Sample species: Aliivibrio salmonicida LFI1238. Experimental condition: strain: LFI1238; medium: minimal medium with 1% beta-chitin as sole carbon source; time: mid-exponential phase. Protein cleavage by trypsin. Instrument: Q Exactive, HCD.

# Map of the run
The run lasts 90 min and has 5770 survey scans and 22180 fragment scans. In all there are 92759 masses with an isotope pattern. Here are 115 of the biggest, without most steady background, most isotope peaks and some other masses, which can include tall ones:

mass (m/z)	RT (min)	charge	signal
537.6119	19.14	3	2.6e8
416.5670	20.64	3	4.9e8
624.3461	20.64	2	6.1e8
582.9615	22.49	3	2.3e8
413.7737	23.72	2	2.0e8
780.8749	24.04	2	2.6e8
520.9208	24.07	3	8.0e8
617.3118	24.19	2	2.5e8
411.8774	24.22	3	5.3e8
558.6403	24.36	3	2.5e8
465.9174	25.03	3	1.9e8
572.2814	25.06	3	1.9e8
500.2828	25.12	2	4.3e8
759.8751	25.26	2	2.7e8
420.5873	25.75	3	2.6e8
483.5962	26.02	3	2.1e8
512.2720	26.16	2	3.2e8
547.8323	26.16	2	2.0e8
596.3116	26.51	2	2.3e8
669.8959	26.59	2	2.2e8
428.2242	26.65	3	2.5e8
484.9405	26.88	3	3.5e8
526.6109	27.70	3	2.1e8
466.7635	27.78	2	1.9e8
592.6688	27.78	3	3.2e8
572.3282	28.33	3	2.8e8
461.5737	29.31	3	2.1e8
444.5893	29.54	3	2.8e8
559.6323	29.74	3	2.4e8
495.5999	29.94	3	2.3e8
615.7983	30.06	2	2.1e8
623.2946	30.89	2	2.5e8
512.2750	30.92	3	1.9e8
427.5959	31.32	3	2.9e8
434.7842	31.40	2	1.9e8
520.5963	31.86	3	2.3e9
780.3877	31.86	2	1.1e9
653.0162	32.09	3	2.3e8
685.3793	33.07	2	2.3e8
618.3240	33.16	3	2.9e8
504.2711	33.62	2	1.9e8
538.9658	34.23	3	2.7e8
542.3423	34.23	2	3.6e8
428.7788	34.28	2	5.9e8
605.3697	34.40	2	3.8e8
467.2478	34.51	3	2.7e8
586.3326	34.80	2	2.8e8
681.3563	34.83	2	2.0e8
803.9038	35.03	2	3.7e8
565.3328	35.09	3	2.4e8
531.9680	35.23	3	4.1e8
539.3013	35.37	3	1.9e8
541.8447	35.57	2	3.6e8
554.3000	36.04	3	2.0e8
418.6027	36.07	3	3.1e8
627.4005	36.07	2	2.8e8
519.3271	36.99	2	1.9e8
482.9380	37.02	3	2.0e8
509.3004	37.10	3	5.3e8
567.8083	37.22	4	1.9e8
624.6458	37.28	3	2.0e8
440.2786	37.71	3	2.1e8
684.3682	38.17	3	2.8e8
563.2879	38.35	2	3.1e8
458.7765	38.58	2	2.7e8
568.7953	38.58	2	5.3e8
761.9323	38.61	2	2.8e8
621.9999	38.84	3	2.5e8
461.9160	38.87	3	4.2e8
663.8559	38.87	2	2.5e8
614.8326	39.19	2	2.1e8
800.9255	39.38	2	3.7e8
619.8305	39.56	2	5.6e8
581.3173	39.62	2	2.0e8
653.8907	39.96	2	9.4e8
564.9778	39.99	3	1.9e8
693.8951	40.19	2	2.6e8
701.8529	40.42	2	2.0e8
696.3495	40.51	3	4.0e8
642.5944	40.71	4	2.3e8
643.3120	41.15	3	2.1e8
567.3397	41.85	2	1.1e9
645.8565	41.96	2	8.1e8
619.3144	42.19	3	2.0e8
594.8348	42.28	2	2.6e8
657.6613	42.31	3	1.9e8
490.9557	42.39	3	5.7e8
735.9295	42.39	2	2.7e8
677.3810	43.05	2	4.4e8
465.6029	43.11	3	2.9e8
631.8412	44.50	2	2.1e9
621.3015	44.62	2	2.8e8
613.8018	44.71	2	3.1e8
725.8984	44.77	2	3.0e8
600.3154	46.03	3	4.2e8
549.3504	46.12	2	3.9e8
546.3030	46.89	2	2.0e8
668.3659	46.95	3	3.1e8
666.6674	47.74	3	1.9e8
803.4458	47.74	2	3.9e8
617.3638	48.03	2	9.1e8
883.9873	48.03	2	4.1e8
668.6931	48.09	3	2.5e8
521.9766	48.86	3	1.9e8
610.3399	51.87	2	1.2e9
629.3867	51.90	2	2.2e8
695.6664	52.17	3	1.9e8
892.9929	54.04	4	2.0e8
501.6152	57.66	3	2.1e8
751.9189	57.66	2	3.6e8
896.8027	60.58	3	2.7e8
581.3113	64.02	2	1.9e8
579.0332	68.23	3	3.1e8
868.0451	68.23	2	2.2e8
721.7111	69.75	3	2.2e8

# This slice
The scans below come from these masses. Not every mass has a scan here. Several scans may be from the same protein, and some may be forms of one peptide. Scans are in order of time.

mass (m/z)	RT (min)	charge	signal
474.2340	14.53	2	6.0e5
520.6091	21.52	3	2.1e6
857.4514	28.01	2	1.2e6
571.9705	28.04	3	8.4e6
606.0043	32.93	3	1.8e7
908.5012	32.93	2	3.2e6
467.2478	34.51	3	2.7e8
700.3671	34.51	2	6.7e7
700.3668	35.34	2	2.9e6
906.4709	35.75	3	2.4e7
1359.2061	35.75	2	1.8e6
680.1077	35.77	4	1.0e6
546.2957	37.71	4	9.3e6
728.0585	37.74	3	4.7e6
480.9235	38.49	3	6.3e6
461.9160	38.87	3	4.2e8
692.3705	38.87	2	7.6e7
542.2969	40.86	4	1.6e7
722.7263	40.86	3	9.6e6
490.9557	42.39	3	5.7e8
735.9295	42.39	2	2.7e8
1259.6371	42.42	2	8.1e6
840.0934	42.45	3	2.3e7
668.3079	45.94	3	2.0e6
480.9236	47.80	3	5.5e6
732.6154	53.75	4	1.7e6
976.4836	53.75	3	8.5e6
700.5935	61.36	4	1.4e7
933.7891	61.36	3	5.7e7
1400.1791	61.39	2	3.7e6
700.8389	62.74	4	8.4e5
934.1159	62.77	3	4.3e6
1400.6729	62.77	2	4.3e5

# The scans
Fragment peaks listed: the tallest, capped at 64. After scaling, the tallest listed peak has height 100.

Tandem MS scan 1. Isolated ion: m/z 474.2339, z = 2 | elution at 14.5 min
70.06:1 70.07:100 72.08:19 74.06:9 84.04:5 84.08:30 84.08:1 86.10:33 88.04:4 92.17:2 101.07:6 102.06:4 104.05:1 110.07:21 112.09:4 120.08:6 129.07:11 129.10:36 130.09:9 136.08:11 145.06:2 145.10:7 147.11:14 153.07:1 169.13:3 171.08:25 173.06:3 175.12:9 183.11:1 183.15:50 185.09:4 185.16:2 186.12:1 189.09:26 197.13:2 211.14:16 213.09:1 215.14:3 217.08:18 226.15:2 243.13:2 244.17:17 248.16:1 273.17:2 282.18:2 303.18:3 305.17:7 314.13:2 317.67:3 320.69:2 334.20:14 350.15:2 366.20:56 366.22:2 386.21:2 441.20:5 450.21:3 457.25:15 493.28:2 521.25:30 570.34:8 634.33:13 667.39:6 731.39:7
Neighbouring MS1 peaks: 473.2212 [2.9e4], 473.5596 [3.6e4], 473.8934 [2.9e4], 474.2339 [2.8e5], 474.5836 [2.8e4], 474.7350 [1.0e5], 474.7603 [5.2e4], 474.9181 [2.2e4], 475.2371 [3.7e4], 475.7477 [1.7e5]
Matched peaks:
70.07  immonium P
74.06  a1
84.04  immonium Q-NH3
86.10  immonium L/I
88.04  immonium D
101.07  immonium Q
104.05  immonium M
112.09  immonium R-NH3
175.12  y1
183.15  internal-PL-CO
185.09  internal-DP-CO
189.09  a2
211.14  internal-PL
213.09  internal-DP
217.08  b2
282.18  internal-PLA
303.18  y2
314.13  b3
317.67  y5^2+
334.20  y6-CH4SO^2+
366.20  y6^2+
386.21  y3-CH4SO
450.21  y3
457.25  y4-CH4SO
521.25  y4
570.34  y5-CH4SO
634.33  y5
667.39  y6-CH4SO
731.39  y6
Candidates, best first: {"TDPLAM[Oxidation]QR": "high"}
Protein: Chaperone protein DnaK (dnaK, B6EKA1)

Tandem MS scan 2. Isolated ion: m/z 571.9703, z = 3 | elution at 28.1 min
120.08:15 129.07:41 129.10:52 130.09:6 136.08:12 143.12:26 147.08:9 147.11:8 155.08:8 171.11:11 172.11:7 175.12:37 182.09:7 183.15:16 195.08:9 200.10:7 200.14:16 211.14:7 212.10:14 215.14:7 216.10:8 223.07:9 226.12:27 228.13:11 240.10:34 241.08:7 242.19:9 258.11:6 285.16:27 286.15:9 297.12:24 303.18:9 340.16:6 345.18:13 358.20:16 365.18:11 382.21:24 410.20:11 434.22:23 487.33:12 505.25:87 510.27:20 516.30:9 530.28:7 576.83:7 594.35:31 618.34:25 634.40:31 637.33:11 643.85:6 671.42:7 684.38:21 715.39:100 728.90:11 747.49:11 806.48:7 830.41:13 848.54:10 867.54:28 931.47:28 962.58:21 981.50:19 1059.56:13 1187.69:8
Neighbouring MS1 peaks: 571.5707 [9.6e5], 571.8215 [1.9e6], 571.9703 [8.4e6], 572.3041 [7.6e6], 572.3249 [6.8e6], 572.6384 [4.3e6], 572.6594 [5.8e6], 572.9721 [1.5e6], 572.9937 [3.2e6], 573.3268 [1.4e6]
Matched peaks:
143.12  internal-GI-CO
171.11  internal-GI
175.12  y1
183.15  internal-PL-CO
200.14  internal-IN-CO
211.14  internal-PL
228.13  internal-IN
240.10  b2-H2O
241.08  b2-NH3
242.19  internal-LK
258.11  b2
285.16  internal-GIN
286.15  y2-NH3
297.12  b3-H2O
303.18  y2
345.18  internal-KTD
358.20  y6^2+
410.20  b4-H2O
434.22  y3
505.25  y4
530.28  y9^2+
618.34  y5
637.33  b6-H2O
643.85  y11^2+
715.39  y6
728.90  y13^2+
830.41  y7
931.47  y8
981.50  b9-H2O
1059.56  y9
Candidates, best first: {"EQGINLKTDPLAMQR": "high"}
Protein: Chaperone protein DnaK (dnaK, B6EKA1)
Probably co-isolated: QAITNPQNTLFAIKR [z=3] - b2 200.10, y4 487.33, y5 634.40, y6 747.49, y7 848.54, y8 962.58, y10 1187.69

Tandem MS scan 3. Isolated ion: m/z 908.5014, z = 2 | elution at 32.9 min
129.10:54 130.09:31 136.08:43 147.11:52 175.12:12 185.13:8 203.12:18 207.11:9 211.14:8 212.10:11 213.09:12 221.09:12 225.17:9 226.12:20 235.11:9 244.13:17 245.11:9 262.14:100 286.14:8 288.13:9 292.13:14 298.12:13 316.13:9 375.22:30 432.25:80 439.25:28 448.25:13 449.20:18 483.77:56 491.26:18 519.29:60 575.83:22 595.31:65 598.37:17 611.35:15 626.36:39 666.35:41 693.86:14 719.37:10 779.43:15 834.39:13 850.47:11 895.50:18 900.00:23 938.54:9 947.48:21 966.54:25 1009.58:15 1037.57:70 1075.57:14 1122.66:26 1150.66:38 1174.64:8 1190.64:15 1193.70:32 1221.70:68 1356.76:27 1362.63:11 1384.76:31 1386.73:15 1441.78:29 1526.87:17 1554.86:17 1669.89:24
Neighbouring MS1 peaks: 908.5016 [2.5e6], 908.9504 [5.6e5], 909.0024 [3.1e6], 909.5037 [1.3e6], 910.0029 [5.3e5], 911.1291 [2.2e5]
Matched peaks:
129.10  y1-H2O
130.09  y1-NH3
136.08  immonium Y
147.11  y1
185.13  internal-AL
207.11  internal-AY-CO
221.09  internal-YG
235.11  internal-AY
244.13  y2-H2O
245.11  y2-NH3
262.14  y2
286.14  internal-GLD
292.13  internal-AYG
375.22  y3
432.25  y4
439.25  b8-H2O^2+
448.25  b8^2+
449.20  internal-YGLD
483.77  b9^2+
519.29  b10^2+
575.83  b11^2+
595.31  y5
598.37  a5
611.35  b12^2+
626.36  b5
666.35  y6
779.43  y7
850.47  y8
895.50  b8
938.54  a9
966.54  b9
1009.58  a10
1037.57  b10
1075.57  y11-H2O
1122.66  a11
1150.66  b11
1190.64  y12
1193.70  a12
1221.70  b12
1356.76  a13
1384.76  b13
1441.78  b14
1526.87  a15
1554.86  b15
1669.89  b16
Candidates, best first: {"RIINEPTAAALAYGLDK": "high"}
Protein: Chaperone protein DnaK (dnaK, B6EKA1)

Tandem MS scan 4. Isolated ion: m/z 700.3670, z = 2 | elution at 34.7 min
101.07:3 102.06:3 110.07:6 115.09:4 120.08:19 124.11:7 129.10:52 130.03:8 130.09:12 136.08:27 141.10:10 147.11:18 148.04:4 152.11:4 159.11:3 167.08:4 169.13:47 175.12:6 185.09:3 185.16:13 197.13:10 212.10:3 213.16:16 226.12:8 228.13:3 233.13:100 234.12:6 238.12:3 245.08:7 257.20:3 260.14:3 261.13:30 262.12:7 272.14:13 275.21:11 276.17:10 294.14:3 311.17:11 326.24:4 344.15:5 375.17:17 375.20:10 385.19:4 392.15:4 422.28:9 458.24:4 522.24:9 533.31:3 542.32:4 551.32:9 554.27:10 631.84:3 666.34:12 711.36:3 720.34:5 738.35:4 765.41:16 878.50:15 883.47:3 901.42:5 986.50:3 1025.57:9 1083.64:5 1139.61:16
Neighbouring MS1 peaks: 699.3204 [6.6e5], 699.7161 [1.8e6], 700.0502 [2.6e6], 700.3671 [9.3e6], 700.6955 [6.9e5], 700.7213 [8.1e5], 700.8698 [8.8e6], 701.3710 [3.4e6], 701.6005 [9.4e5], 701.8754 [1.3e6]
Matched peaks:
102.06  immonium E
120.08  immonium F
129.10  y1-H2O
130.09  y1-NH3
147.11  y1
185.16  internal-LV-CO
197.13  b2-CH4SO
213.16  internal-LV
228.13  internal-IN
233.13  a2
234.12  internal-NF-CO
245.08  internal-DE
257.20  y2-H2O
261.13  b2
262.12  internal-NF
275.21  y2
276.17  internal-FK
311.17  b3-CH4SO
344.15  internal-VDE
375.17  b3
375.20  internal-INF
392.15  internal-DEF
422.28  y3
458.24  b4-CH4SO
522.24  b4
533.31  y4-H2O
551.32  y4
666.34  y5
765.41  y6
878.50  y7
1025.57  y8
1139.61  y9
Candidates, best first: {"M[Oxidation]INFLVDEFKK": "high"}
Protein: Chaperone protein DnaK (dnaK, B6EKA1)

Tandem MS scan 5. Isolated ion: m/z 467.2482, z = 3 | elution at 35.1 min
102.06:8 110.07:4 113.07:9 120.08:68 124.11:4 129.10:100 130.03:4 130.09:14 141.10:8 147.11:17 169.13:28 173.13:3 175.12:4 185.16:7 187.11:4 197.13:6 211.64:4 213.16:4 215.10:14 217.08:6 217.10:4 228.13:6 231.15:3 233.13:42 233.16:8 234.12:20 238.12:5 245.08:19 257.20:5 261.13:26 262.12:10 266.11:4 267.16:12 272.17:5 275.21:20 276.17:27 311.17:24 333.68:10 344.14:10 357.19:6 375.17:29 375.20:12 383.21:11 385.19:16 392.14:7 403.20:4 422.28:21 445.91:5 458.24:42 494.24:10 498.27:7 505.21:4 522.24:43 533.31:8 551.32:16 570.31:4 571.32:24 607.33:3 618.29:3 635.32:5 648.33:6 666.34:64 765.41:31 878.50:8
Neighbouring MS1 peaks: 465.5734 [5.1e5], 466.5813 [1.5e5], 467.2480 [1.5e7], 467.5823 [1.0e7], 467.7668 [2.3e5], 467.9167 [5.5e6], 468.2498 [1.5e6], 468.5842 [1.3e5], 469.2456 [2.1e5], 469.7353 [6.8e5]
Same neutral mass as scan 4, in a different charge state and at about the same time. Shared peaks include scan 4's b4, y1, y2, y3, y4, y5, y6 and y7.
Matched peaks:
102.06  immonium E
120.08  immonium F
129.10  y1-H2O
130.09  y1-NH3
147.11  y1
185.16  internal-LV-CO
187.11  internal-VD-CO
197.13  b2-CH4SO
211.64  y3^2+
213.16  internal-LV
215.10  internal-VD
217.08  internal-DE-CO
228.13  internal-IN
233.13  a2
234.12  internal-NF-CO
245.08  internal-DE
257.20  y2-H2O
261.13  b2
262.12  internal-NF
267.16  y4-H2O^2+
275.21  y2
276.17  internal-FK
311.17  b3-CH4SO
333.68  y5^2+
344.14  internal-VDE
375.17  b3
375.20  internal-INF
383.21  y6^2+
392.14  internal-DEF
422.28  y3
445.91  precursor-CH4SO^3+
458.24  b4-CH4SO
494.24  a4
505.21  b4-NH3
522.24  b4
533.31  y4-H2O
551.32  y4
570.31  y9^2+
571.32  b5-CH4SO
607.33  a5
618.29  b5-NH3
635.32  b5
648.33  y5-H2O
666.34  y5
765.41  y6
878.50  y7
Candidates, best first: {"M[Oxidation]INFLVDEFKK": "high"}
Protein: Chaperone protein DnaK (dnaK, B6EKA1)

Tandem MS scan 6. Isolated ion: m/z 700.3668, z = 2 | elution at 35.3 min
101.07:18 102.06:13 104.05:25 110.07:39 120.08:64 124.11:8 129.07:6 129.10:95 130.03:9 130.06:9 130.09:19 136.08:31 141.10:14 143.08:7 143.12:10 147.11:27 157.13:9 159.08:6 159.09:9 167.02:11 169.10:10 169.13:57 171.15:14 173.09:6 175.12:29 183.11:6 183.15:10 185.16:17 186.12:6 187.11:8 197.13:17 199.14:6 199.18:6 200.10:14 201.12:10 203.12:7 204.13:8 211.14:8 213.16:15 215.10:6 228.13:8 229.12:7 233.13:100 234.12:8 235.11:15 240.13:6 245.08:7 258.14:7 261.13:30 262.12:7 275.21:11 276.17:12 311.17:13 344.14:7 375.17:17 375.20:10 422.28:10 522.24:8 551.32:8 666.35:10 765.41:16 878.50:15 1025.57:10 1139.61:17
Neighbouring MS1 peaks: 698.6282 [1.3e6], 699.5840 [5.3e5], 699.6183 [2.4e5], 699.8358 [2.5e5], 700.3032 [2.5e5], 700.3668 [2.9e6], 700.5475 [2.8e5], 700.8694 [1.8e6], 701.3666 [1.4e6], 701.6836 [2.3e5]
Same precursor as scan 4. The peaks in common include scan 4's y2, y3, y4, y5, y6, y7, y8 and y9.
Matched peaks:
102.06  immonium E
104.05  immonium M
120.08  immonium F
129.10  y1-H2O
130.09  y1-NH3
147.11  y1
197.13  b2-CH4SO
233.13  a2
261.13  b2
275.21  y2
311.17  b3-CH4SO
344.14  internal-VDE
375.17  b3
375.20  internal-INF
422.28  y3
522.24  b4
551.32  y4
666.35  y5
765.41  y6
878.50  y7
1025.57  y8
1139.61  y9
Candidates, best first: {"M[Oxidation]INFLVDEFKK": "high"}
Protein: Chaperone protein DnaK (dnaK, B6EKA1)

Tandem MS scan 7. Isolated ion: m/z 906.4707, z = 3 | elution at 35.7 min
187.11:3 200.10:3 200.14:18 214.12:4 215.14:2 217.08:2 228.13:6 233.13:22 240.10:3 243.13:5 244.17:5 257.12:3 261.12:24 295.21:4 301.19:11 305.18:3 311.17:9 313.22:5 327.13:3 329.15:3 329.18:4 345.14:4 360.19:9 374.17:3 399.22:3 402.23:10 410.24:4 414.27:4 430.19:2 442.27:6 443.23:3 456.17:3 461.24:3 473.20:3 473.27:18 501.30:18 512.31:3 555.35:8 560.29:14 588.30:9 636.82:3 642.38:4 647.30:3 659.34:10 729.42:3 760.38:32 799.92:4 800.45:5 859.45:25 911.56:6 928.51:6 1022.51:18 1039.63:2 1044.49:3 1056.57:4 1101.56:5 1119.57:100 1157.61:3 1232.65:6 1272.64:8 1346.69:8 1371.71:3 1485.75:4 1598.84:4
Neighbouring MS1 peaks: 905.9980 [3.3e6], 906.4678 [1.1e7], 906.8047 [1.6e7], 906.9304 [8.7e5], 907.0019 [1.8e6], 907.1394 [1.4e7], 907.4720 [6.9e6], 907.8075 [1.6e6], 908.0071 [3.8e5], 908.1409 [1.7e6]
Matched peaks:
200.10  internal-AQ
200.14  b2
214.12  internal-VN
215.14  internal-IE-CO
217.08  internal-TD
228.13  y5-H2O^2+
233.13  internal-PY-CO
243.13  internal-IE
244.17  y2
257.12  internal-QQ
261.12  internal-PY
295.21  b3-H2O
301.19  y3
313.22  b3
327.13  internal-QTD-H2O
329.15  internal-DVN
345.14  internal-QTD
360.19  internal-PYV
374.17  internal-SSAQ
402.23  y4
414.27  a4
430.19  internal-TDVN
442.27  b4
461.24  internal-PYVT
473.20  internal-QQTD
473.27  y5
555.35  b5
560.29  y11^2+
588.30  y6
636.82  b12^2+
642.38  b6
647.30  internal-PYVTAD
659.34  y7
729.42  b7
760.38  y8
799.92  b15^2+
800.45  b8
859.45  y9
928.51  b9
1022.51  y10
1056.57  b10
1101.56  y11-H2O
1119.57  y11
1157.61  b11
1232.65  y12
1272.64  b12
1346.69  y13
1371.71  b13
1485.75  b14
1598.84  b15
Candidates, best first: {"AKIELSSAQQTDVNLPYVTADATGPK": "high"}
Protein: Chaperone protein DnaK (dnaK, B6EKA1)

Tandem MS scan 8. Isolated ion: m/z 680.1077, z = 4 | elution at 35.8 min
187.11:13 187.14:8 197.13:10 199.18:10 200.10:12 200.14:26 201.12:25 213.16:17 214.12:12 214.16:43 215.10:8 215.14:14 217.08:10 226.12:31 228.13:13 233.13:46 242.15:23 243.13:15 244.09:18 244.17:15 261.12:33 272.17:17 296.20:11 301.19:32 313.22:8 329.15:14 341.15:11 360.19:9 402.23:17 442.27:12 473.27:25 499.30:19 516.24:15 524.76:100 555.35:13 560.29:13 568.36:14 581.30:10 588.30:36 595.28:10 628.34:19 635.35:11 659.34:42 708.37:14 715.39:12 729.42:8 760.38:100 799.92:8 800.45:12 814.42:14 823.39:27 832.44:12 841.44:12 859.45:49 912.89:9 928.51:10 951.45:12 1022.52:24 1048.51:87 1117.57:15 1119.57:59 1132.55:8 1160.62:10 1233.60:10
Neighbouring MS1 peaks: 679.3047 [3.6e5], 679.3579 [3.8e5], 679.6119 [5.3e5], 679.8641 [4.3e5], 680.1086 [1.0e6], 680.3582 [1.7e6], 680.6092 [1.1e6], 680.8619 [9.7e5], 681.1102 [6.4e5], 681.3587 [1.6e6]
Same neutral mass as scan 7, at another charge and at about the same time. Recurring here: scan 7's y5, y6, y7, y8, y9, y10, y11 and y11^2+.
Matched peaks:
200.14  b2
228.13  y5-H2O^2+
244.17  y2
296.20  b3-NH3
301.19  y3
313.22  b3
329.15  internal-DVN
360.19  internal-PYV
402.23  y4
442.27  b4
473.27  y5
555.35  b5
560.29  y11^2+
588.30  y6
659.34  y7
729.42  b7
760.38  y8
799.92  b15^2+
800.45  b8
841.44  y9-H2O
859.45  y9
928.51  b9
1022.52  y10
1119.57  y11
Candidates, best first: {"AKIELSSAQQTDVNLPYVTADATGPK": "high"}
Protein: Chaperone protein DnaK (dnaK, B6EKA1)
Probably co-isolated: M[Oxidation]IAEHDIHAISHITGGGFWENIPR [z=4] - y2 272.17, y4 499.30, y5 628.34, y6 814.42, y10 1132.55, y11 1233.60

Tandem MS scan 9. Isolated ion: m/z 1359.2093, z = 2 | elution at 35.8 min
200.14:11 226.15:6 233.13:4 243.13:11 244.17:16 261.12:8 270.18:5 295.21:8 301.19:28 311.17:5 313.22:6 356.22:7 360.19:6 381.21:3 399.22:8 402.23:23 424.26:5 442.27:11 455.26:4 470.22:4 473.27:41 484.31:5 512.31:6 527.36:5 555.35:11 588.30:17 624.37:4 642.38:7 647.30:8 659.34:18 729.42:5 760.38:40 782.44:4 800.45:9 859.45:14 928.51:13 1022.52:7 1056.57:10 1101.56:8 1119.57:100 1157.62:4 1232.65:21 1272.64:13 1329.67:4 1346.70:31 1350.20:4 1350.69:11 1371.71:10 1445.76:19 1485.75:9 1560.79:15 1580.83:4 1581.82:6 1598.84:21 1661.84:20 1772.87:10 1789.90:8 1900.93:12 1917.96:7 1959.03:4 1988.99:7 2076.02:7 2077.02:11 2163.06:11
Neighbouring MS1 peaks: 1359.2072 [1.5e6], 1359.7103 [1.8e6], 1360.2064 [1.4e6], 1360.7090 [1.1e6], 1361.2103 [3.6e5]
Same neutral mass as scan 8, in a different charge state and at about the same time. Recurring here: that scan's y4, y5, y6, y7, y8, y9, y10 and y11.
Matched peaks:
200.14  b2
226.15  y2-H2O
233.13  internal-PY-CO
243.13  internal-IE
244.17  y2
261.12  internal-PY
295.21  b3-H2O
301.19  y3
313.22  b3
356.22  internal-IEL
360.19  internal-PYV
402.23  y4
424.26  b4-H2O
442.27  b4
455.26  y5-H2O
473.27  y5
484.31  internal-KIEL
527.36  a5
555.35  b5
588.30  y6
624.37  b6-H2O
642.38  b6
647.30  internal-PYVTAD
659.34  y7
729.42  b7
760.38  y8
782.44  b8-H2O
800.45  b8
859.45  y9
928.51  b9
1022.52  y10
1056.57  b10
1101.56  y11-H2O
1119.57  y11
1157.62  b11
1232.65  y12
1272.64  b12
1329.67  y13-NH3
1346.70  y13
1350.20  precursor-H2O^2+
1350.69  precursor-NH3^2+
1371.71  b13
1445.76  y14
1485.75  b14
1560.79  y15
1580.83  b15-H2O
1581.82  b15-NH3
1598.84  b15
1661.84  y16
1772.87  y17-NH3
1789.90  y17
1900.93  y18-NH3
1917.96  y18
1988.99  y19
2076.02  y20
2077.02  y20 isotope
2163.06  y21
Candidates, best first: {"AKIELSSAQQTDVNLPYVTADATGPK": "high"}
Protein: Chaperone protein DnaK (dnaK, B6EKA1)

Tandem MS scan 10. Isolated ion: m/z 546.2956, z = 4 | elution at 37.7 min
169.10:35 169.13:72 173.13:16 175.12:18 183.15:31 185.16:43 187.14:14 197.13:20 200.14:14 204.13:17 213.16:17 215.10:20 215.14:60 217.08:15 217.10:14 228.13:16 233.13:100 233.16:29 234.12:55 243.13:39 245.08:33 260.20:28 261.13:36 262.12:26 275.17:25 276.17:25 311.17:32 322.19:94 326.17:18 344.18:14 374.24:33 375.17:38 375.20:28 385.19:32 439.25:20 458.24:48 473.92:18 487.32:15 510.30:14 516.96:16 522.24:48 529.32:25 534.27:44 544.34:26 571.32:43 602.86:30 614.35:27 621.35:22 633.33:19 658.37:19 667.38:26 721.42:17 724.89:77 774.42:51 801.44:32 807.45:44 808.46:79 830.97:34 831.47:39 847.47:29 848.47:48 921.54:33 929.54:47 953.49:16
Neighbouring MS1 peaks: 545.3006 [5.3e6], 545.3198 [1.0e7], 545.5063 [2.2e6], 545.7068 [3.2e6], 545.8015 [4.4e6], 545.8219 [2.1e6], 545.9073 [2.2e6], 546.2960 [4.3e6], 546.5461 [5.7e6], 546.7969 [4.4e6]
Relative to scan 5, this peptide measures about 782.43 Da heavier. Shared peaks include that scan's b2, b3 and b4. Shifted by that mass, divided by the ion's charge: that scan's y1 to 929.54 (y8 here), y3^2+ to 602.86 (y10^2+ here), y5^2+ to 724.89 (y12^2+ here), y6^2+ to 774.42 (y13^2+ here).
Matched peaks:
197.13  b2-CH4SO
233.13  a2
260.20  y2
261.13  b2
311.17  b3-CH4SO
374.24  y3
375.17  b3
375.20  internal-INF
458.24  b4-CH4SO
487.32  y4
522.24  b4
529.32  y9^2+
544.34  y5
571.32  b5-CH4SO
602.86  y10^2+
658.37  y11-H2O^2+
667.38  y11^2+
724.89  y12^2+
774.42  y13^2+
801.44  y7
830.97  y14^2+
831.47  y14^2+ isotope
929.54  y8
Candidates, best first: {"M[Oxidation]INFLVDEFKKEQGINLK": "high"}
Protein: Chaperone protein DnaK (dnaK, B6EKA1)

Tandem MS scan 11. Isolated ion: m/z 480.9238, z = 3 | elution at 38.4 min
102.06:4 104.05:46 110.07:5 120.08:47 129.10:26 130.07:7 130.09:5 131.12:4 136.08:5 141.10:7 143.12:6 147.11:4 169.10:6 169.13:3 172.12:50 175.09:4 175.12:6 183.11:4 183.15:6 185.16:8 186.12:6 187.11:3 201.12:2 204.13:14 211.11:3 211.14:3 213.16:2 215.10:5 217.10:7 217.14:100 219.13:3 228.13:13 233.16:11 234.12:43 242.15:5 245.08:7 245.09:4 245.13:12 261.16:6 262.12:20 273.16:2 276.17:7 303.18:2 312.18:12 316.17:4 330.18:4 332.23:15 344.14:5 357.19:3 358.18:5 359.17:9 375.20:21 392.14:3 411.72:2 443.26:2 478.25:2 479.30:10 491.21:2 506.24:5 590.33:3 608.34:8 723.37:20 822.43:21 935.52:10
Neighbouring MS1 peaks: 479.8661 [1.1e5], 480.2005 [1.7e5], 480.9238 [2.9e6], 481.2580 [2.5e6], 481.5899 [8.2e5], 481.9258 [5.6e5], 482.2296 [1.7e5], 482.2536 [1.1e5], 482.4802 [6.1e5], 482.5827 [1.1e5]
Matched peaks:
102.06  immonium E
104.05  immonium M
120.08  immonium F
129.10  y1-H2O
130.09  y1-NH3
147.11  y1
185.16  internal-LV-CO
187.11  internal-VD-CO
213.16  internal-LV
215.10  internal-VD
217.14  a2
228.13  internal-IN
233.16  internal-FL-CO
234.12  internal-NF-CO
245.08  internal-DE
245.13  b2
261.16  internal-FL
262.12  internal-NF
332.23  y2
344.14  internal-VDE
359.17  b3
375.20  internal-INF
392.14  internal-DEF
411.72  y6^2+
478.25  a4
479.30  y3
491.21  internal-VDEF
506.24  b4
590.33  y4-H2O
608.34  y4
723.37  y5
822.43  y6
935.52  y7
Candidates, best first: {"MINFLVDEFK[Carbamidomethyl]K": "medium", "MINFLVDEFKK[Carbamidomethyl]": "very low"}
The peaks do not settle the modification site.
Protein: Chaperone protein DnaK (dnaK, B6EKA1), if the peptide is right

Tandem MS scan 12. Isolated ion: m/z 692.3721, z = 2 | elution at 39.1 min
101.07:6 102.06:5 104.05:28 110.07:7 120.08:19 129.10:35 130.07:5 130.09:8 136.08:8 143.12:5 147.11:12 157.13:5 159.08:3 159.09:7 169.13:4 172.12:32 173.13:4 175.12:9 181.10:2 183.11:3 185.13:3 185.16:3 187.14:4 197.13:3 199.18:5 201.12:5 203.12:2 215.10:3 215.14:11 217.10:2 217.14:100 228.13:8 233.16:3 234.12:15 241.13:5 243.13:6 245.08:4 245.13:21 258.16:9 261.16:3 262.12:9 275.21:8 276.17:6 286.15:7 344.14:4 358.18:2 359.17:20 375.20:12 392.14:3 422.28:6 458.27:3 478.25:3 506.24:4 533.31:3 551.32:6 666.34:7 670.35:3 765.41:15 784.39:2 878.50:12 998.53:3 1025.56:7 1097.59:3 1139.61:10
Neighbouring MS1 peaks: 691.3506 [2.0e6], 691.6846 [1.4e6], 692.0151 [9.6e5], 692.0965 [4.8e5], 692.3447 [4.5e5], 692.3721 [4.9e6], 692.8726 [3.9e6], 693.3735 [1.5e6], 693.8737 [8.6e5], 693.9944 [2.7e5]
Relative to scan 6, this peptide measures about 15.99 Da lighter. Recurring here: that scan's y2, y3, y4, y5, y6, y7, y8 and y9. Moved by the same mass: that scan's b2 to 245.13, b3 to 359.17, b4 to 506.24.
Matched peaks:
102.06  immonium E
104.05  immonium M
120.08  immonium F
129.10  y1-H2O
130.09  y1-NH3
147.11  y1
215.10  internal-VD
217.14  a2
228.13  internal-IN
233.16  internal-FL-CO
234.12  internal-NF-CO
245.08  internal-DE
245.13  b2
261.16  internal-FL
262.12  internal-NF
275.21  y2
276.17  internal-FK
344.14  internal-VDE
359.17  b3
375.20  internal-INF
392.14  internal-DEF
422.28  y3
478.25  a4
506.24  b4
533.31  y4-H2O
551.32  y4
666.34  y5
765.41  y6
878.50  y7
1025.56  y8
1139.61  y9
Candidates, best first: {"MINFLVDEFKK": "high"}
Protein: Chaperone protein DnaK (dnaK, B6EKA1)

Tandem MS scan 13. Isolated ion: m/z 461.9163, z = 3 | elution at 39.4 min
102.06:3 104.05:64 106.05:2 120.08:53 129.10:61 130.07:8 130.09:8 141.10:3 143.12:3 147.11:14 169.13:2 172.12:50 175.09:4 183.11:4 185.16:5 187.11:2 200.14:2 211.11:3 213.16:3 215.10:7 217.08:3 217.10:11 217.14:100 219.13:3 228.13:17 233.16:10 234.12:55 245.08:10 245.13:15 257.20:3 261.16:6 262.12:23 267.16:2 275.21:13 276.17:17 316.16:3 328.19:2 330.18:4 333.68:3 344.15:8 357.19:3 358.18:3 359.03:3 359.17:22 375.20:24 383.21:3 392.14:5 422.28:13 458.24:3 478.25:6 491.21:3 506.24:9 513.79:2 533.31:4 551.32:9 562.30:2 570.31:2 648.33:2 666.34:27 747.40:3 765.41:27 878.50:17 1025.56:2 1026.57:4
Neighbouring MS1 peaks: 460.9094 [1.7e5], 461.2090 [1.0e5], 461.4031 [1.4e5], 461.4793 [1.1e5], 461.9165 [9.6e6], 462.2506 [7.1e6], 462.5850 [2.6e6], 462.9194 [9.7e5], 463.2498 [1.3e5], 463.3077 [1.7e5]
The same neutral mass as scan 12, in a different charge state and at about the same time. The peaks in common include scan 12's y1, y2, y3, y4, y5, y6, y7 and y8.
Matched peaks:
102.06  immonium E
104.05  immonium M
120.08  immonium F
129.10  y1-H2O
130.09  y1-NH3
147.11  y1
185.16  internal-LV-CO
187.11  internal-VD-CO
200.14  internal-IN-CO
213.16  internal-LV
215.10  internal-VD
217.08  internal-DE-CO
217.14  a2
228.13  internal-IN
233.16  internal-FL-CO
234.12  internal-NF-CO
245.08  internal-DE
245.13  b2
257.20  y2-H2O
261.16  internal-FL
262.12  internal-NF
267.16  y4-H2O^2+
275.21  y2
276.17  internal-FK
328.19  internal-LVD
333.68  y5^2+
344.15  internal-VDE
359.17  b3
375.20  internal-INF
383.21  y6^2+
392.14  internal-DEF
422.28  y3
478.25  a4
491.21  internal-VDEF
506.24  b4
533.31  y4-H2O
551.32  y4
570.31  y9^2+
648.33  y5-H2O
666.34  y5
747.40  y6-H2O
765.41  y6
878.50  y7
1025.56  y8
Candidates, best first: {"MINFLVDEFKK": "high"}
Protein: Chaperone protein DnaK (dnaK, B6EKA1)

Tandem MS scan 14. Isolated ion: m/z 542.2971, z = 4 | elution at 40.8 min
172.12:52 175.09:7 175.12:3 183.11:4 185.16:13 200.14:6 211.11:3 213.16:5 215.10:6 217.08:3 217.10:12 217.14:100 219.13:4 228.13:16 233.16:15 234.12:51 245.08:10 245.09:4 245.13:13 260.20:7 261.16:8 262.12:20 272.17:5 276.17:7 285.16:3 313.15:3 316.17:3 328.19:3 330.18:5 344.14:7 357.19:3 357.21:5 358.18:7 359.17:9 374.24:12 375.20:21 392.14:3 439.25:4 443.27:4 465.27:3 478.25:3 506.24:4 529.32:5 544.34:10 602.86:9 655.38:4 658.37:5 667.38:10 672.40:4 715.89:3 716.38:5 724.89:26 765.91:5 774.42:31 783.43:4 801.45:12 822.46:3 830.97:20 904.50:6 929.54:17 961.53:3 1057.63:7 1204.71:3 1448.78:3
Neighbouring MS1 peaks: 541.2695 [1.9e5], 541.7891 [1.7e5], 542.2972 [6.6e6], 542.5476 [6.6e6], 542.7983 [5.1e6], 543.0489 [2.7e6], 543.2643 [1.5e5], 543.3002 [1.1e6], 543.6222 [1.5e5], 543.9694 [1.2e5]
Relative to scan 10, the neutral mass is about 15.99 Da lighter. Recurring here: that scan's y7, y8, y9^2+, y10^2+, y11^2+, y12^2+, y13^2+ and y14^2+. Moved by the same mass: that scan's b2 to 245.13, b3 to 359.17, b4 to 506.24.
Matched peaks:
185.16  internal-LV-CO
200.14  internal-IN-CO
213.16  internal-LV
215.10  internal-VD
217.08  internal-DE-CO
217.14  a2
228.13  internal-IN
233.16  internal-FL-CO
234.12  internal-NF-CO
245.08  internal-DE
245.13  b2
260.20  y2
261.16  internal-FL
262.12  internal-NF
276.17  internal-FK
285.16  internal-GIN
328.19  internal-LVD
344.14  internal-VDE
357.21  y3-NH3
359.17  b3
374.24  y3
375.20  internal-INF
392.14  internal-DEF
465.27  y8^2+
478.25  a4
506.24  b4
529.32  y9^2+
544.34  y5
602.86  y10^2+
655.38  y6-NH3
658.37  y11-H2O^2+
667.38  y11^2+
672.40  y6
715.89  y12-H2O^2+
716.38  y12-NH3^2+
724.89  y12^2+
765.91  y13-NH3^2+
774.42  y13^2+
783.43  y7-H2O
801.45  y7
822.46  y14-NH3^2+
830.97  y14^2+
904.50  y15^2+
929.54  y8
961.53  y16^2+
1057.63  y9
1204.71  y10
1448.78  y12
Candidates, best first: {"MINFLVDEFKKEQGINLK": "high"}
Protein: Chaperone protein DnaK (dnaK, B6EKA1)

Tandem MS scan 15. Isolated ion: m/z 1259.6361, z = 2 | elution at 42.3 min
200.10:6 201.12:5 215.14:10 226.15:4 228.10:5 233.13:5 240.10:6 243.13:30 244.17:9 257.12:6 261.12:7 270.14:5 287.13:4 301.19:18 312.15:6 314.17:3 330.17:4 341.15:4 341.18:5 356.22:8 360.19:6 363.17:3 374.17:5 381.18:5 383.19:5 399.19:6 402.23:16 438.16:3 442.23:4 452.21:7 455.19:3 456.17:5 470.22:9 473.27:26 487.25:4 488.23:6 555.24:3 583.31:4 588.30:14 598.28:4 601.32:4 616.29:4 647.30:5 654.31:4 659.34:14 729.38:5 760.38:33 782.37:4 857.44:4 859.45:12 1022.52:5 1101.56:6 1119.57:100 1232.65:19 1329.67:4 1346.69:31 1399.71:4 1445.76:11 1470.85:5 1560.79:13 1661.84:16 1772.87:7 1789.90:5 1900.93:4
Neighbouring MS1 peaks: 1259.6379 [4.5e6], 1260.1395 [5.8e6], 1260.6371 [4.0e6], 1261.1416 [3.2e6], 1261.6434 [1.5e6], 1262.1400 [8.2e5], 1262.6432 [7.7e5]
Compared with scan 7, this peptide measures about 199.13 Da lighter. Recurring here: that scan's y6, y7, y8, y9, y10, y11, y12 and y13. Shifted by that mass: scan 7's b4 to 243.13 (b2 here), b5 to 356.22 (b3 here), b8 to 601.32 (b6 here), b9 to 729.38 (b7 here), b10 to 857.44 (b8 here).
Matched peaks:
200.10  internal-AQ
201.12  internal-LS
215.14  a2
226.15  y2-H2O
233.13  internal-PY-CO
243.13  b2
244.17  y2
257.12  internal-QQ
261.12  internal-PY
287.13  internal-SAQ
301.19  y3
312.15  internal-ELS-H2O
330.17  internal-ELS
356.22  b3
360.19  internal-PYV
374.17  internal-SSAQ
402.23  y4
442.23  internal-DVNL
473.27  y5
583.31  b6-H2O
588.30  y6
601.32  b6
647.30  internal-PYVTAD
659.34  y7
729.38  b7
760.38  y8
857.44  b8
859.45  y9
1022.52  y10
1101.56  y11-H2O
1119.57  y11
1232.65  y12
1329.67  y13-NH3
1346.69  y13
1399.71  b13
1445.76  y14
1560.79  y15
1661.84  y16
1772.87  y17-NH3
1789.90  y17
1900.93  y18-NH3
Candidates, best first: {"IELSSAQQTDVNLPYVTADATGPK": "high"}
Protein: Chaperone protein DnaK (dnaK, B6EKA1)

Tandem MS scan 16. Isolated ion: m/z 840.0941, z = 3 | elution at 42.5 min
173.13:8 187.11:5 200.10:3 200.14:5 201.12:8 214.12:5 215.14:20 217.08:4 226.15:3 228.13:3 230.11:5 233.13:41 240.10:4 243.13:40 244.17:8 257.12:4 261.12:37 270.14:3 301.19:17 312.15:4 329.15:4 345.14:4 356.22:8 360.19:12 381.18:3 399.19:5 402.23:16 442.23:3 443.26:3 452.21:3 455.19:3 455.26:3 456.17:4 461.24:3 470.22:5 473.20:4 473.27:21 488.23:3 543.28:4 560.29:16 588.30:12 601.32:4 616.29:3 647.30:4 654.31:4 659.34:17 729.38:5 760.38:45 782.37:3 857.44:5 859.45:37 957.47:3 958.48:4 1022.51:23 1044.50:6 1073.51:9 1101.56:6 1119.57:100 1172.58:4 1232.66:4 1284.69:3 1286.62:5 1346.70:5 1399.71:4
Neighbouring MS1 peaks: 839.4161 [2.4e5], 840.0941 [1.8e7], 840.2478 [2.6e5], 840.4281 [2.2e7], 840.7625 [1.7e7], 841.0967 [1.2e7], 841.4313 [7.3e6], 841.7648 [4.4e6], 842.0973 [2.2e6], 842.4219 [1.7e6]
The same neutral mass as scan 15, in a different charge state and at about the same time. The peaks in common include scan 15's y6, y7, y8, y9, y10, y11, y12 and y13.
Matched peaks:
173.13  internal-LS-CO
200.10  internal-AQ
201.12  internal-LS
214.12  internal-VN
215.14  a2
217.08  internal-TD
226.15  y2-H2O
228.13  y5-H2O^2+
230.11  internal-QT
233.13  internal-PY-CO
243.13  b2
244.17  y2
257.12  internal-QQ
261.12  internal-PY
301.19  y3
329.15  internal-DVN
345.14  internal-QTD
356.22  b3
360.19  internal-PYV
402.23  y4
442.23  internal-DVNL
455.26  y5-H2O
461.24  internal-PYVT
473.20  internal-QQTD
473.27  y5
560.29  y11^2+
588.30  y6
601.32  b6
647.30  internal-PYVTAD
659.34  y7
729.38  b7
760.38  y8
857.44  b8
859.45  y9
958.48  b9
1022.51  y10
1073.51  b10
1101.56  y11-H2O
1119.57  y11
1172.58  b11
1232.66  y12
1286.62  b12
1346.70  y13
1399.71  b13
Candidates, best first: {"IELSSAQQTDVNLPYVTADATGPK": "high"}
Protein: Chaperone protein DnaK (dnaK, B6EKA1)

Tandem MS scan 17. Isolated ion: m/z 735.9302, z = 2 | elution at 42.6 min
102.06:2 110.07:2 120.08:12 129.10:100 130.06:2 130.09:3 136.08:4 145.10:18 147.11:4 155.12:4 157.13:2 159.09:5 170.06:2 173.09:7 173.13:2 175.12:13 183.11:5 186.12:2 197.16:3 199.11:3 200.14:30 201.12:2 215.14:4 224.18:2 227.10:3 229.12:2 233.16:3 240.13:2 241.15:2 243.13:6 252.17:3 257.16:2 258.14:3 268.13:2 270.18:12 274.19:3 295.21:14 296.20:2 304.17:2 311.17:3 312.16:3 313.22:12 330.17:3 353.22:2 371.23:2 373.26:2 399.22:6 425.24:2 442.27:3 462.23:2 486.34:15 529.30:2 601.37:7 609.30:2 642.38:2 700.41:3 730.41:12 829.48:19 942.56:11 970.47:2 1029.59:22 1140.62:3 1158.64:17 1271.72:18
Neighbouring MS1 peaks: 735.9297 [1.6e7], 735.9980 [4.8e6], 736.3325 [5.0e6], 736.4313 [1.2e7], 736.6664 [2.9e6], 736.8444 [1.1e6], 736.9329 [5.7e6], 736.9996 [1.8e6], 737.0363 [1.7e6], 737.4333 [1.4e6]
Matched peaks:
102.06  immonium E
173.13  internal-SL-CO
175.12  y1
183.11  b2-NH3
200.14  b2
201.12  internal-SL
215.14  internal-LE-CO
229.12  internal-VE
243.13  internal-LE
257.16  y2-NH3
274.19  y2
295.21  b3-H2O
296.20  b3-NH3
312.16  internal-LES-H2O
313.22  b3
330.17  internal-LES
371.23  b7^2+
373.26  y3
425.24  b4-NH3
442.27  b4
486.34  y4
529.30  b5
601.37  y5
642.38  b6
700.41  y12^2+
730.41  y6
829.48  y7
942.56  y8
1029.59  y9
1140.62  y10-H2O
1158.64  y10
1271.72  y11
Candidates, best first: {"AKLESLVEDLVVR": "high"}
Protein: Chaperone protein DnaK (dnaK, B6EKA1)

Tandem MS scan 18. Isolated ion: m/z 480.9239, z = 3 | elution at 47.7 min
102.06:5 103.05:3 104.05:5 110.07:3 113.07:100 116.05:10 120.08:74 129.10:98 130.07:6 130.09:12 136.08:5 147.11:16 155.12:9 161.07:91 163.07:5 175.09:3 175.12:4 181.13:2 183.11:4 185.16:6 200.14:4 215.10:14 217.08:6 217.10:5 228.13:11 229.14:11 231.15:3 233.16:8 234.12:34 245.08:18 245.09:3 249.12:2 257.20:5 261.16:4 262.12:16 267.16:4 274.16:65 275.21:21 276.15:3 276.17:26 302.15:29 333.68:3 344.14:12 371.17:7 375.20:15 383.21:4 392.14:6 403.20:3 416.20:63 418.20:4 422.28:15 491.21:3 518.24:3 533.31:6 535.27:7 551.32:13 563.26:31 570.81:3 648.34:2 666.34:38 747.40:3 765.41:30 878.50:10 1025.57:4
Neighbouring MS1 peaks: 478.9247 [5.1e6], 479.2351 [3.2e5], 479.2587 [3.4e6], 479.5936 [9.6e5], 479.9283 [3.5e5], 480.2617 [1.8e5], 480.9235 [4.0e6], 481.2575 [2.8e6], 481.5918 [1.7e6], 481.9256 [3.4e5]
Compared with scan 12, this peptide measures about 57.02 Da heavier. The peaks in common include that scan's y1, y2, y3, y4, y5, y6, y7 and y8. Shifted by that mass: scan 12's b2 to 302.15, b3 to 416.20, b4 to 563.26.
Matched peaks:
102.06  immonium E
104.05  immonium M
120.08  immonium F
129.10  y1-H2O
130.09  y1-NH3
147.11  y1
161.07  a1
200.14  internal-IN-CO
215.10  internal-VD
217.08  internal-DE-CO
228.13  internal-IN
233.16  internal-FL-CO
234.12  internal-NF-CO
245.08  internal-DE
257.20  y2-H2O
261.16  internal-FL
262.12  internal-NF
267.16  y4-H2O^2+
274.16  a2
275.21  y2
276.17  internal-FK
302.15  b2
333.68  y5^2+
344.14  internal-VDE
375.20  internal-INF
383.21  y6^2+
392.14  internal-DEF
416.20  b3
422.28  y3
491.21  internal-VDEF
533.31  y4-H2O
535.27  a4
551.32  y4
563.26  b4
648.34  y5-H2O
666.34  y5
747.40  y6-H2O
765.41  y6
878.50  y7
1025.57  y8
Candidates, best first: {"[Carbamidomethyl]-MINFLVDEFKK": "medium"}
Protein: Chaperone protein DnaK (dnaK, B6EKA1), if the peptide is right

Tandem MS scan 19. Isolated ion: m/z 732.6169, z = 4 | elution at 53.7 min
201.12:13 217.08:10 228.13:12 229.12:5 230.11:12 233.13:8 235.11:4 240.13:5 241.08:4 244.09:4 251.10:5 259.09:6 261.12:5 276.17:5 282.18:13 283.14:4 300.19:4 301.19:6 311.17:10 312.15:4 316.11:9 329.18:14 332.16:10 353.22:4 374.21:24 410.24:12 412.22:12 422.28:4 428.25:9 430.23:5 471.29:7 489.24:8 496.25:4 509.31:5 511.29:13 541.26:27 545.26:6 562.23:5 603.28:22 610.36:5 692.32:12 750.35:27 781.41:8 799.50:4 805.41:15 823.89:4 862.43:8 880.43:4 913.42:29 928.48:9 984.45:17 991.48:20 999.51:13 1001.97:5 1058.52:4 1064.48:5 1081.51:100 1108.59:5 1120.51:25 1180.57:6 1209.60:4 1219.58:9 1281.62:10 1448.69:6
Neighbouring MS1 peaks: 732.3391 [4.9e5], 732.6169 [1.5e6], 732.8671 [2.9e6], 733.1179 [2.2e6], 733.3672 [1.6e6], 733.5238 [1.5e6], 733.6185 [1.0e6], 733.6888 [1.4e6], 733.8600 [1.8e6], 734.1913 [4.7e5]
Matched peaks:
201.12  internal-VT
228.13  internal-GAV
229.12  internal-EV
230.11  internal-TGA
235.11  internal-AY
241.08  internal-EE-H2O
259.09  internal-EE
282.18  internal-VVT-H2O
300.19  internal-VVT
301.19  b3
316.11  internal-AED
329.18  internal-VTGA
332.16  internal-PAY
374.21  y3
412.22  b4-H2O
430.23  b4
489.24  y4
541.26  y9^2+
545.26  b5
603.28  y5
692.32  b6
750.35  y6
805.41  b7
862.43  b8
913.42  y7
984.45  y8
991.48  b9
999.51  b20-NH3^2+
1064.48  y9-NH3
1081.51  y9
1120.51  b10
1180.57  y10
1219.58  b11
1281.62  y11
1448.69  b14
Candidates, best first: {"KTAEDFLGEEVTGAVVTVPAYFNDAQR": "high"}
Protein: Chaperone protein DnaK (dnaK, B6EKA1)

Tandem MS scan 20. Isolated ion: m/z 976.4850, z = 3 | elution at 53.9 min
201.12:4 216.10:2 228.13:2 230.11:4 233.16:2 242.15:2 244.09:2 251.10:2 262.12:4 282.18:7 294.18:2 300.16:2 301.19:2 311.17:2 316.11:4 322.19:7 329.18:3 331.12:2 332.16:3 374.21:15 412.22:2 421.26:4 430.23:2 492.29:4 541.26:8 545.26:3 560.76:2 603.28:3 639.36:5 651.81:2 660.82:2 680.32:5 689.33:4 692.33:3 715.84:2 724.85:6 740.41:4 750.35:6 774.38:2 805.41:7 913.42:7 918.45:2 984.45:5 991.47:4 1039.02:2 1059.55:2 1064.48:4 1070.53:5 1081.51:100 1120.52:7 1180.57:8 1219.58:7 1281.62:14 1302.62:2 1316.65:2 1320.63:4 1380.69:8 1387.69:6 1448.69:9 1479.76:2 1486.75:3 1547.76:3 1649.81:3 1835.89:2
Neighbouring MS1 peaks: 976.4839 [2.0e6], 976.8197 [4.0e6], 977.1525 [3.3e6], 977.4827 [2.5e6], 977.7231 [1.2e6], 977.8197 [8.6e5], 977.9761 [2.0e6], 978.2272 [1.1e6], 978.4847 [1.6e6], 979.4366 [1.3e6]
The same neutral mass as scan 19, at another charge and at about the same time. Shared peaks include that scan's y5, y6, y7, y8, y9, y9^2+, y10 and y11.
Matched peaks:
201.12  internal-VT
228.13  internal-GAV
230.11  internal-TGA
262.12  internal-FN
300.16  internal-LGE
301.19  b3
316.11  internal-AED
329.18  internal-VTGA
332.16  internal-PAY
374.21  y3
412.22  b4-H2O
430.23  b4
541.26  y9^2+
545.26  b5
560.76  b10^2+
603.28  y5
651.81  b12-H2O^2+
660.82  b12^2+
680.32  b13-H2O^2+
689.33  b13^2+
692.33  b6
715.84  b14-H2O^2+
724.85  b14^2+
750.35  y6
774.38  b15^2+
805.41  b7
913.42  y7
984.45  y8
991.47  b9
1064.48  y9-NH3
1081.51  y9
1120.52  b10
1180.57  y10
1219.58  b11
1281.62  y11
1302.62  b12-H2O
1320.63  b12
1380.69  y12
1448.69  b14
1479.76  y13
1547.76  b15
Candidates, best first: {"KTAEDFLGEEVTGAVVTVPAYFNDAQR": "high"}
Protein: Chaperone protein DnaK (dnaK, B6EKA1)

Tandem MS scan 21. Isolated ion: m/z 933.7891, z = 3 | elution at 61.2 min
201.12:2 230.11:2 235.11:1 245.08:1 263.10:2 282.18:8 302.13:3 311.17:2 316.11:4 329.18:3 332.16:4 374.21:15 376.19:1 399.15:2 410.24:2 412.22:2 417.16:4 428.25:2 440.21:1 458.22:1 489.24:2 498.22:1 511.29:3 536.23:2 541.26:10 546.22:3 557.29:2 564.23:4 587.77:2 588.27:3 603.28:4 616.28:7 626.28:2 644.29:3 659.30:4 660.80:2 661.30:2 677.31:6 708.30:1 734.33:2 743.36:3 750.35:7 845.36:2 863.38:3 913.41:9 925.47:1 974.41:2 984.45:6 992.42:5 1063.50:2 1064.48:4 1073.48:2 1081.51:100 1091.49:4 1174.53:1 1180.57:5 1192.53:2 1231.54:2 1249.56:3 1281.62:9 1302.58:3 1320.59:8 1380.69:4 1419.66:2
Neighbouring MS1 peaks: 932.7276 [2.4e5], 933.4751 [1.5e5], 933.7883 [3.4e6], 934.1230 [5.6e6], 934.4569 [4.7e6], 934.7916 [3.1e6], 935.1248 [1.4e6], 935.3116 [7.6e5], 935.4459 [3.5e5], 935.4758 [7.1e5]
Compared with scan 20, the neutral mass is about 128.09 Da lighter. Recurring here: that scan's y6, y7, y8, y9, y9^2+, y10, y11 and y12. Moved by the same mass: scan 20's b4 to 302.13 (b3 here), b5 to 417.16 (b4 here), b6 to 564.23 (b5 here), b7 to 677.31 (b6 here), b9 to 863.38 (b8 here).
Matched peaks:
201.12  internal-VT
230.11  internal-TGA
235.11  internal-AY
245.08  internal-ED
263.10  internal-DF
302.13  b3
316.11  internal-AED
329.18  internal-VTGA
332.16  internal-PAY
374.21  y3
376.19  internal-DFL
399.15  b4-H2O
417.16  b4
489.24  y4
536.23  a5
541.26  y9^2+
546.22  b5-H2O
564.23  b5
603.28  y5
659.30  b6-H2O
677.31  b6
708.30  internal-PAYFND
734.33  b7
750.35  y6
845.36  b8-H2O
863.38  b8
913.41  y7
974.41  b9-H2O
984.45  y8
992.42  b9
1063.50  y9-H2O
1064.48  y9-NH3
1073.48  b10-H2O
1081.51  y9
1091.49  b10
1174.53  b11-H2O
1180.57  y10
1192.53  b11
1231.54  b12-H2O
1249.56  b12
1281.62  y11
1302.58  b13-H2O
1320.59  b13
1380.69  y12
1419.66  b14
Candidates, best first: {"TAEDFLGEEVTGAVVTVPAYFNDAQR": "high"}
Protein: Chaperone protein DnaK (dnaK, B6EKA1)

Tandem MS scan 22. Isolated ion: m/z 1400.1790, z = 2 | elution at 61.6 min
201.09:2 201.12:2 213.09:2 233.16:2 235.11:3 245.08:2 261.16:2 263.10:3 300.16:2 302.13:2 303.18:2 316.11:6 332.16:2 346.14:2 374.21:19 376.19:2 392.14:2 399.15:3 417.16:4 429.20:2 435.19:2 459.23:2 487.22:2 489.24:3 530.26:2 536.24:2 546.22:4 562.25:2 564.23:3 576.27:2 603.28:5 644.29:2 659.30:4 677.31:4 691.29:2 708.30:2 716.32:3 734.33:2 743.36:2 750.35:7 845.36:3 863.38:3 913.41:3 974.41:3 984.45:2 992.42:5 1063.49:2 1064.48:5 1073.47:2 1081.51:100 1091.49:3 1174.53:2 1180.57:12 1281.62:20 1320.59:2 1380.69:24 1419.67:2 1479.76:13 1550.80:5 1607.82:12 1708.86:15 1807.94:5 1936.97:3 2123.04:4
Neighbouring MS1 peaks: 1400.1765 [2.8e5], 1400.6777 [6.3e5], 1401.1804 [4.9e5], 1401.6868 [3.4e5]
The same neutral mass as scan 21, in a different charge state and at about the same time. Shared peaks include that scan's y5, y6, y7, y8, y9, y10, y11 and y12.
Matched peaks:
201.09  internal-AE
201.12  internal-VT
233.16  internal-FL-CO
235.11  internal-AY
245.08  internal-ED
261.16  internal-FL
263.10  internal-DF
300.16  internal-LGE
302.13  b3
303.18  y2
316.11  internal-AED
332.16  internal-PAY
374.21  y3
376.19  internal-DFL
392.14  internal-EDF
399.15  b4-H2O
417.16  b4
429.20  internal-LGEE
489.24  y4
536.24  a5
546.22  b5-H2O
564.23  b5
603.28  y5
659.30  b6-H2O
677.31  b6
708.30  internal-PAYFND
716.32  b7-H2O
734.33  b7
750.35  y6
845.36  b8-H2O
863.38  b8
913.41  y7
974.41  b9-H2O
984.45  y8
992.42  b9
1063.49  y9-H2O
1064.48  y9-NH3
1073.47  b10-H2O
1081.51  y9
1091.49  b10
1174.53  b11-H2O
1180.57  y10
1281.62  y11
1320.59  b13
1380.69  y12
1419.67  b14
1479.76  y13
1550.80  y14
1607.82  y15
1708.86  y16
1807.94  y17
1936.97  y18
2123.04  y20
Candidates, best first: {"TAEDFLGEEVTGAVVTVPAYFNDAQR": "high"}
Protein: Chaperone protein DnaK (dnaK, B6EKA1)

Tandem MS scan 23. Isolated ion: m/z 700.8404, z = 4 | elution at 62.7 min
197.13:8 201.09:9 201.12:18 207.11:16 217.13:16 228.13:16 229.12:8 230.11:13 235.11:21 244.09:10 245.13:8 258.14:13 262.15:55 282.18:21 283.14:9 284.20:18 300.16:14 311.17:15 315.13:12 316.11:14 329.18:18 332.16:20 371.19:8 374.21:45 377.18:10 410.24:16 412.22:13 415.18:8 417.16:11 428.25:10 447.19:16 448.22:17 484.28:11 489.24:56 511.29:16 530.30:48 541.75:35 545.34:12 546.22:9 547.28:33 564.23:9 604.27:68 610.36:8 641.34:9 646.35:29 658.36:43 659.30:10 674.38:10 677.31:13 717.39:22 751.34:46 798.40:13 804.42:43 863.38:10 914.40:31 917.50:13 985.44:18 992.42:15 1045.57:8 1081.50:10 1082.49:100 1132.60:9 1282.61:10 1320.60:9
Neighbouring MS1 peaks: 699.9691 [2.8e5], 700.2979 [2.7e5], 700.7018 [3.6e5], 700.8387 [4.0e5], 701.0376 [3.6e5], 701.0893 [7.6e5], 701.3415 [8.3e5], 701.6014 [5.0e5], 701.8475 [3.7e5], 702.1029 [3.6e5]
Against scan 21, the neutral mass is about 0.99 Da heavier. Recurring here: scan 21's b4, b5, b6, b8, b9, b13, y3 and y4. Shifted by that mass: that scan's y5 to 604.27, y6 to 751.34, y7 to 914.40, y8 to 985.44, y9 to 1082.49.
Matched peaks:
228.13  internal-GAV
230.11  internal-TGA
245.13  y4^2+
258.14  internal-VTG
300.16  internal-LGE
315.13  internal-DAQ
316.11  internal-AED
329.18  internal-VTGA
332.16  internal-PAY
374.21  y3
415.18  internal-GEEV
417.16  b4
489.24  y4
541.75  y9^2+
546.22  b5-H2O
564.23  b5
604.27  y5
659.30  b6-H2O
677.31  b6
751.34  y6
863.38  b8
914.40  y7
985.44  y8
992.42  b9
1082.49  y9
1282.61  y11
1320.60  b13
Candidates, best first: {"TAEDFLGEEVTGAVVTVPAYFN[Deamidated]DAQR": "high"}
Protein: Chaperone protein DnaK (dnaK, B6EKA1)

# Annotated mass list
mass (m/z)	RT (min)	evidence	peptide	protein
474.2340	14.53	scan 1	TDPLAM[Oxidation]QR	dnaK
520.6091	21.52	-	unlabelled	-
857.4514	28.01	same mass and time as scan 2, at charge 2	EQGINLKTDPLAMQR	dnaK
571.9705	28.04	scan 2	EQGINLKTDPLAMQR	dnaK
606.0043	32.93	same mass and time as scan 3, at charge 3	RIINEPTAAALAYGLDK	dnaK
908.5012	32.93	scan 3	RIINEPTAAALAYGLDK	dnaK
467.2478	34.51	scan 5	M[Oxidation]INFLVDEFKK	dnaK
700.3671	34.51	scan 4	M[Oxidation]INFLVDEFKK	dnaK
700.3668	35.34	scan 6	M[Oxidation]INFLVDEFKK	dnaK
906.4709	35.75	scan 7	AKIELSSAQQTDVNLPYVTADATGPK	dnaK
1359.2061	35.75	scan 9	AKIELSSAQQTDVNLPYVTADATGPK	dnaK
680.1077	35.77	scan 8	AKIELSSAQQTDVNLPYVTADATGPK	dnaK
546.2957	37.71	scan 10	M[Oxidation]INFLVDEFKKEQGINLK	dnaK
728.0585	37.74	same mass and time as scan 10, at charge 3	M[Oxidation]INFLVDEFKKEQGINLK	dnaK
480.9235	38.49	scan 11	MINFLVDEFK[Carbamidomethyl]K (uncertain)	dnaK, if the peptide is right
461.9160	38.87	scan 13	MINFLVDEFKK	dnaK
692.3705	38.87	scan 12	MINFLVDEFKK	dnaK
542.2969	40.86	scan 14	MINFLVDEFKKEQGINLK	dnaK
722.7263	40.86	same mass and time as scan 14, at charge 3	MINFLVDEFKKEQGINLK	dnaK
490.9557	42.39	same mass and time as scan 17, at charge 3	AKLESLVEDLVVR	dnaK
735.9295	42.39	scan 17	AKLESLVEDLVVR	dnaK
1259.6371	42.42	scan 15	IELSSAQQTDVNLPYVTADATGPK	dnaK
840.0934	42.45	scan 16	IELSSAQQTDVNLPYVTADATGPK	dnaK
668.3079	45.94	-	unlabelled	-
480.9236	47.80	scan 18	[Carbamidomethyl]-MINFLVDEFKK (uncertain)	dnaK, if the peptide is right
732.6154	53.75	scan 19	KTAEDFLGEEVTGAVVTVPAYFNDAQR	dnaK
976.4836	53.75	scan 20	KTAEDFLGEEVTGAVVTVPAYFNDAQR	dnaK
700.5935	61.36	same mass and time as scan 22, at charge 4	TAEDFLGEEVTGAVVTVPAYFNDAQR	dnaK
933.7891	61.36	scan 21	TAEDFLGEEVTGAVVTVPAYFNDAQR	dnaK
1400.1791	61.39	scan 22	TAEDFLGEEVTGAVVTVPAYFNDAQR	dnaK
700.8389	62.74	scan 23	TAEDFLGEEVTGAVVTVPAYFN[Deamidated]DAQR	dnaK
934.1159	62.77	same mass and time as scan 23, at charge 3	TAEDFLGEEVTGAVVTVPAYFN[Deamidated]DAQR	dnaK
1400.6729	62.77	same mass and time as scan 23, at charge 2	TAEDFLGEEVTGAVVTVPAYFN[Deamidated]DAQR	dnaK

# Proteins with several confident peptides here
- Scans 1, 2, 3, 4, 5, 6, 7, 8, 9, 10, 12, 13, 14, 15, 16, 17, 19, 20, 21, 22 and 23: 10 peptides of Chaperone protein DnaK (dnaK, B6EKA1). These scans cover residues 124-150, 166-182, 235-260, 268-293 and 302-314 of its 633 residues. Scans 11 and 18 may belong here too.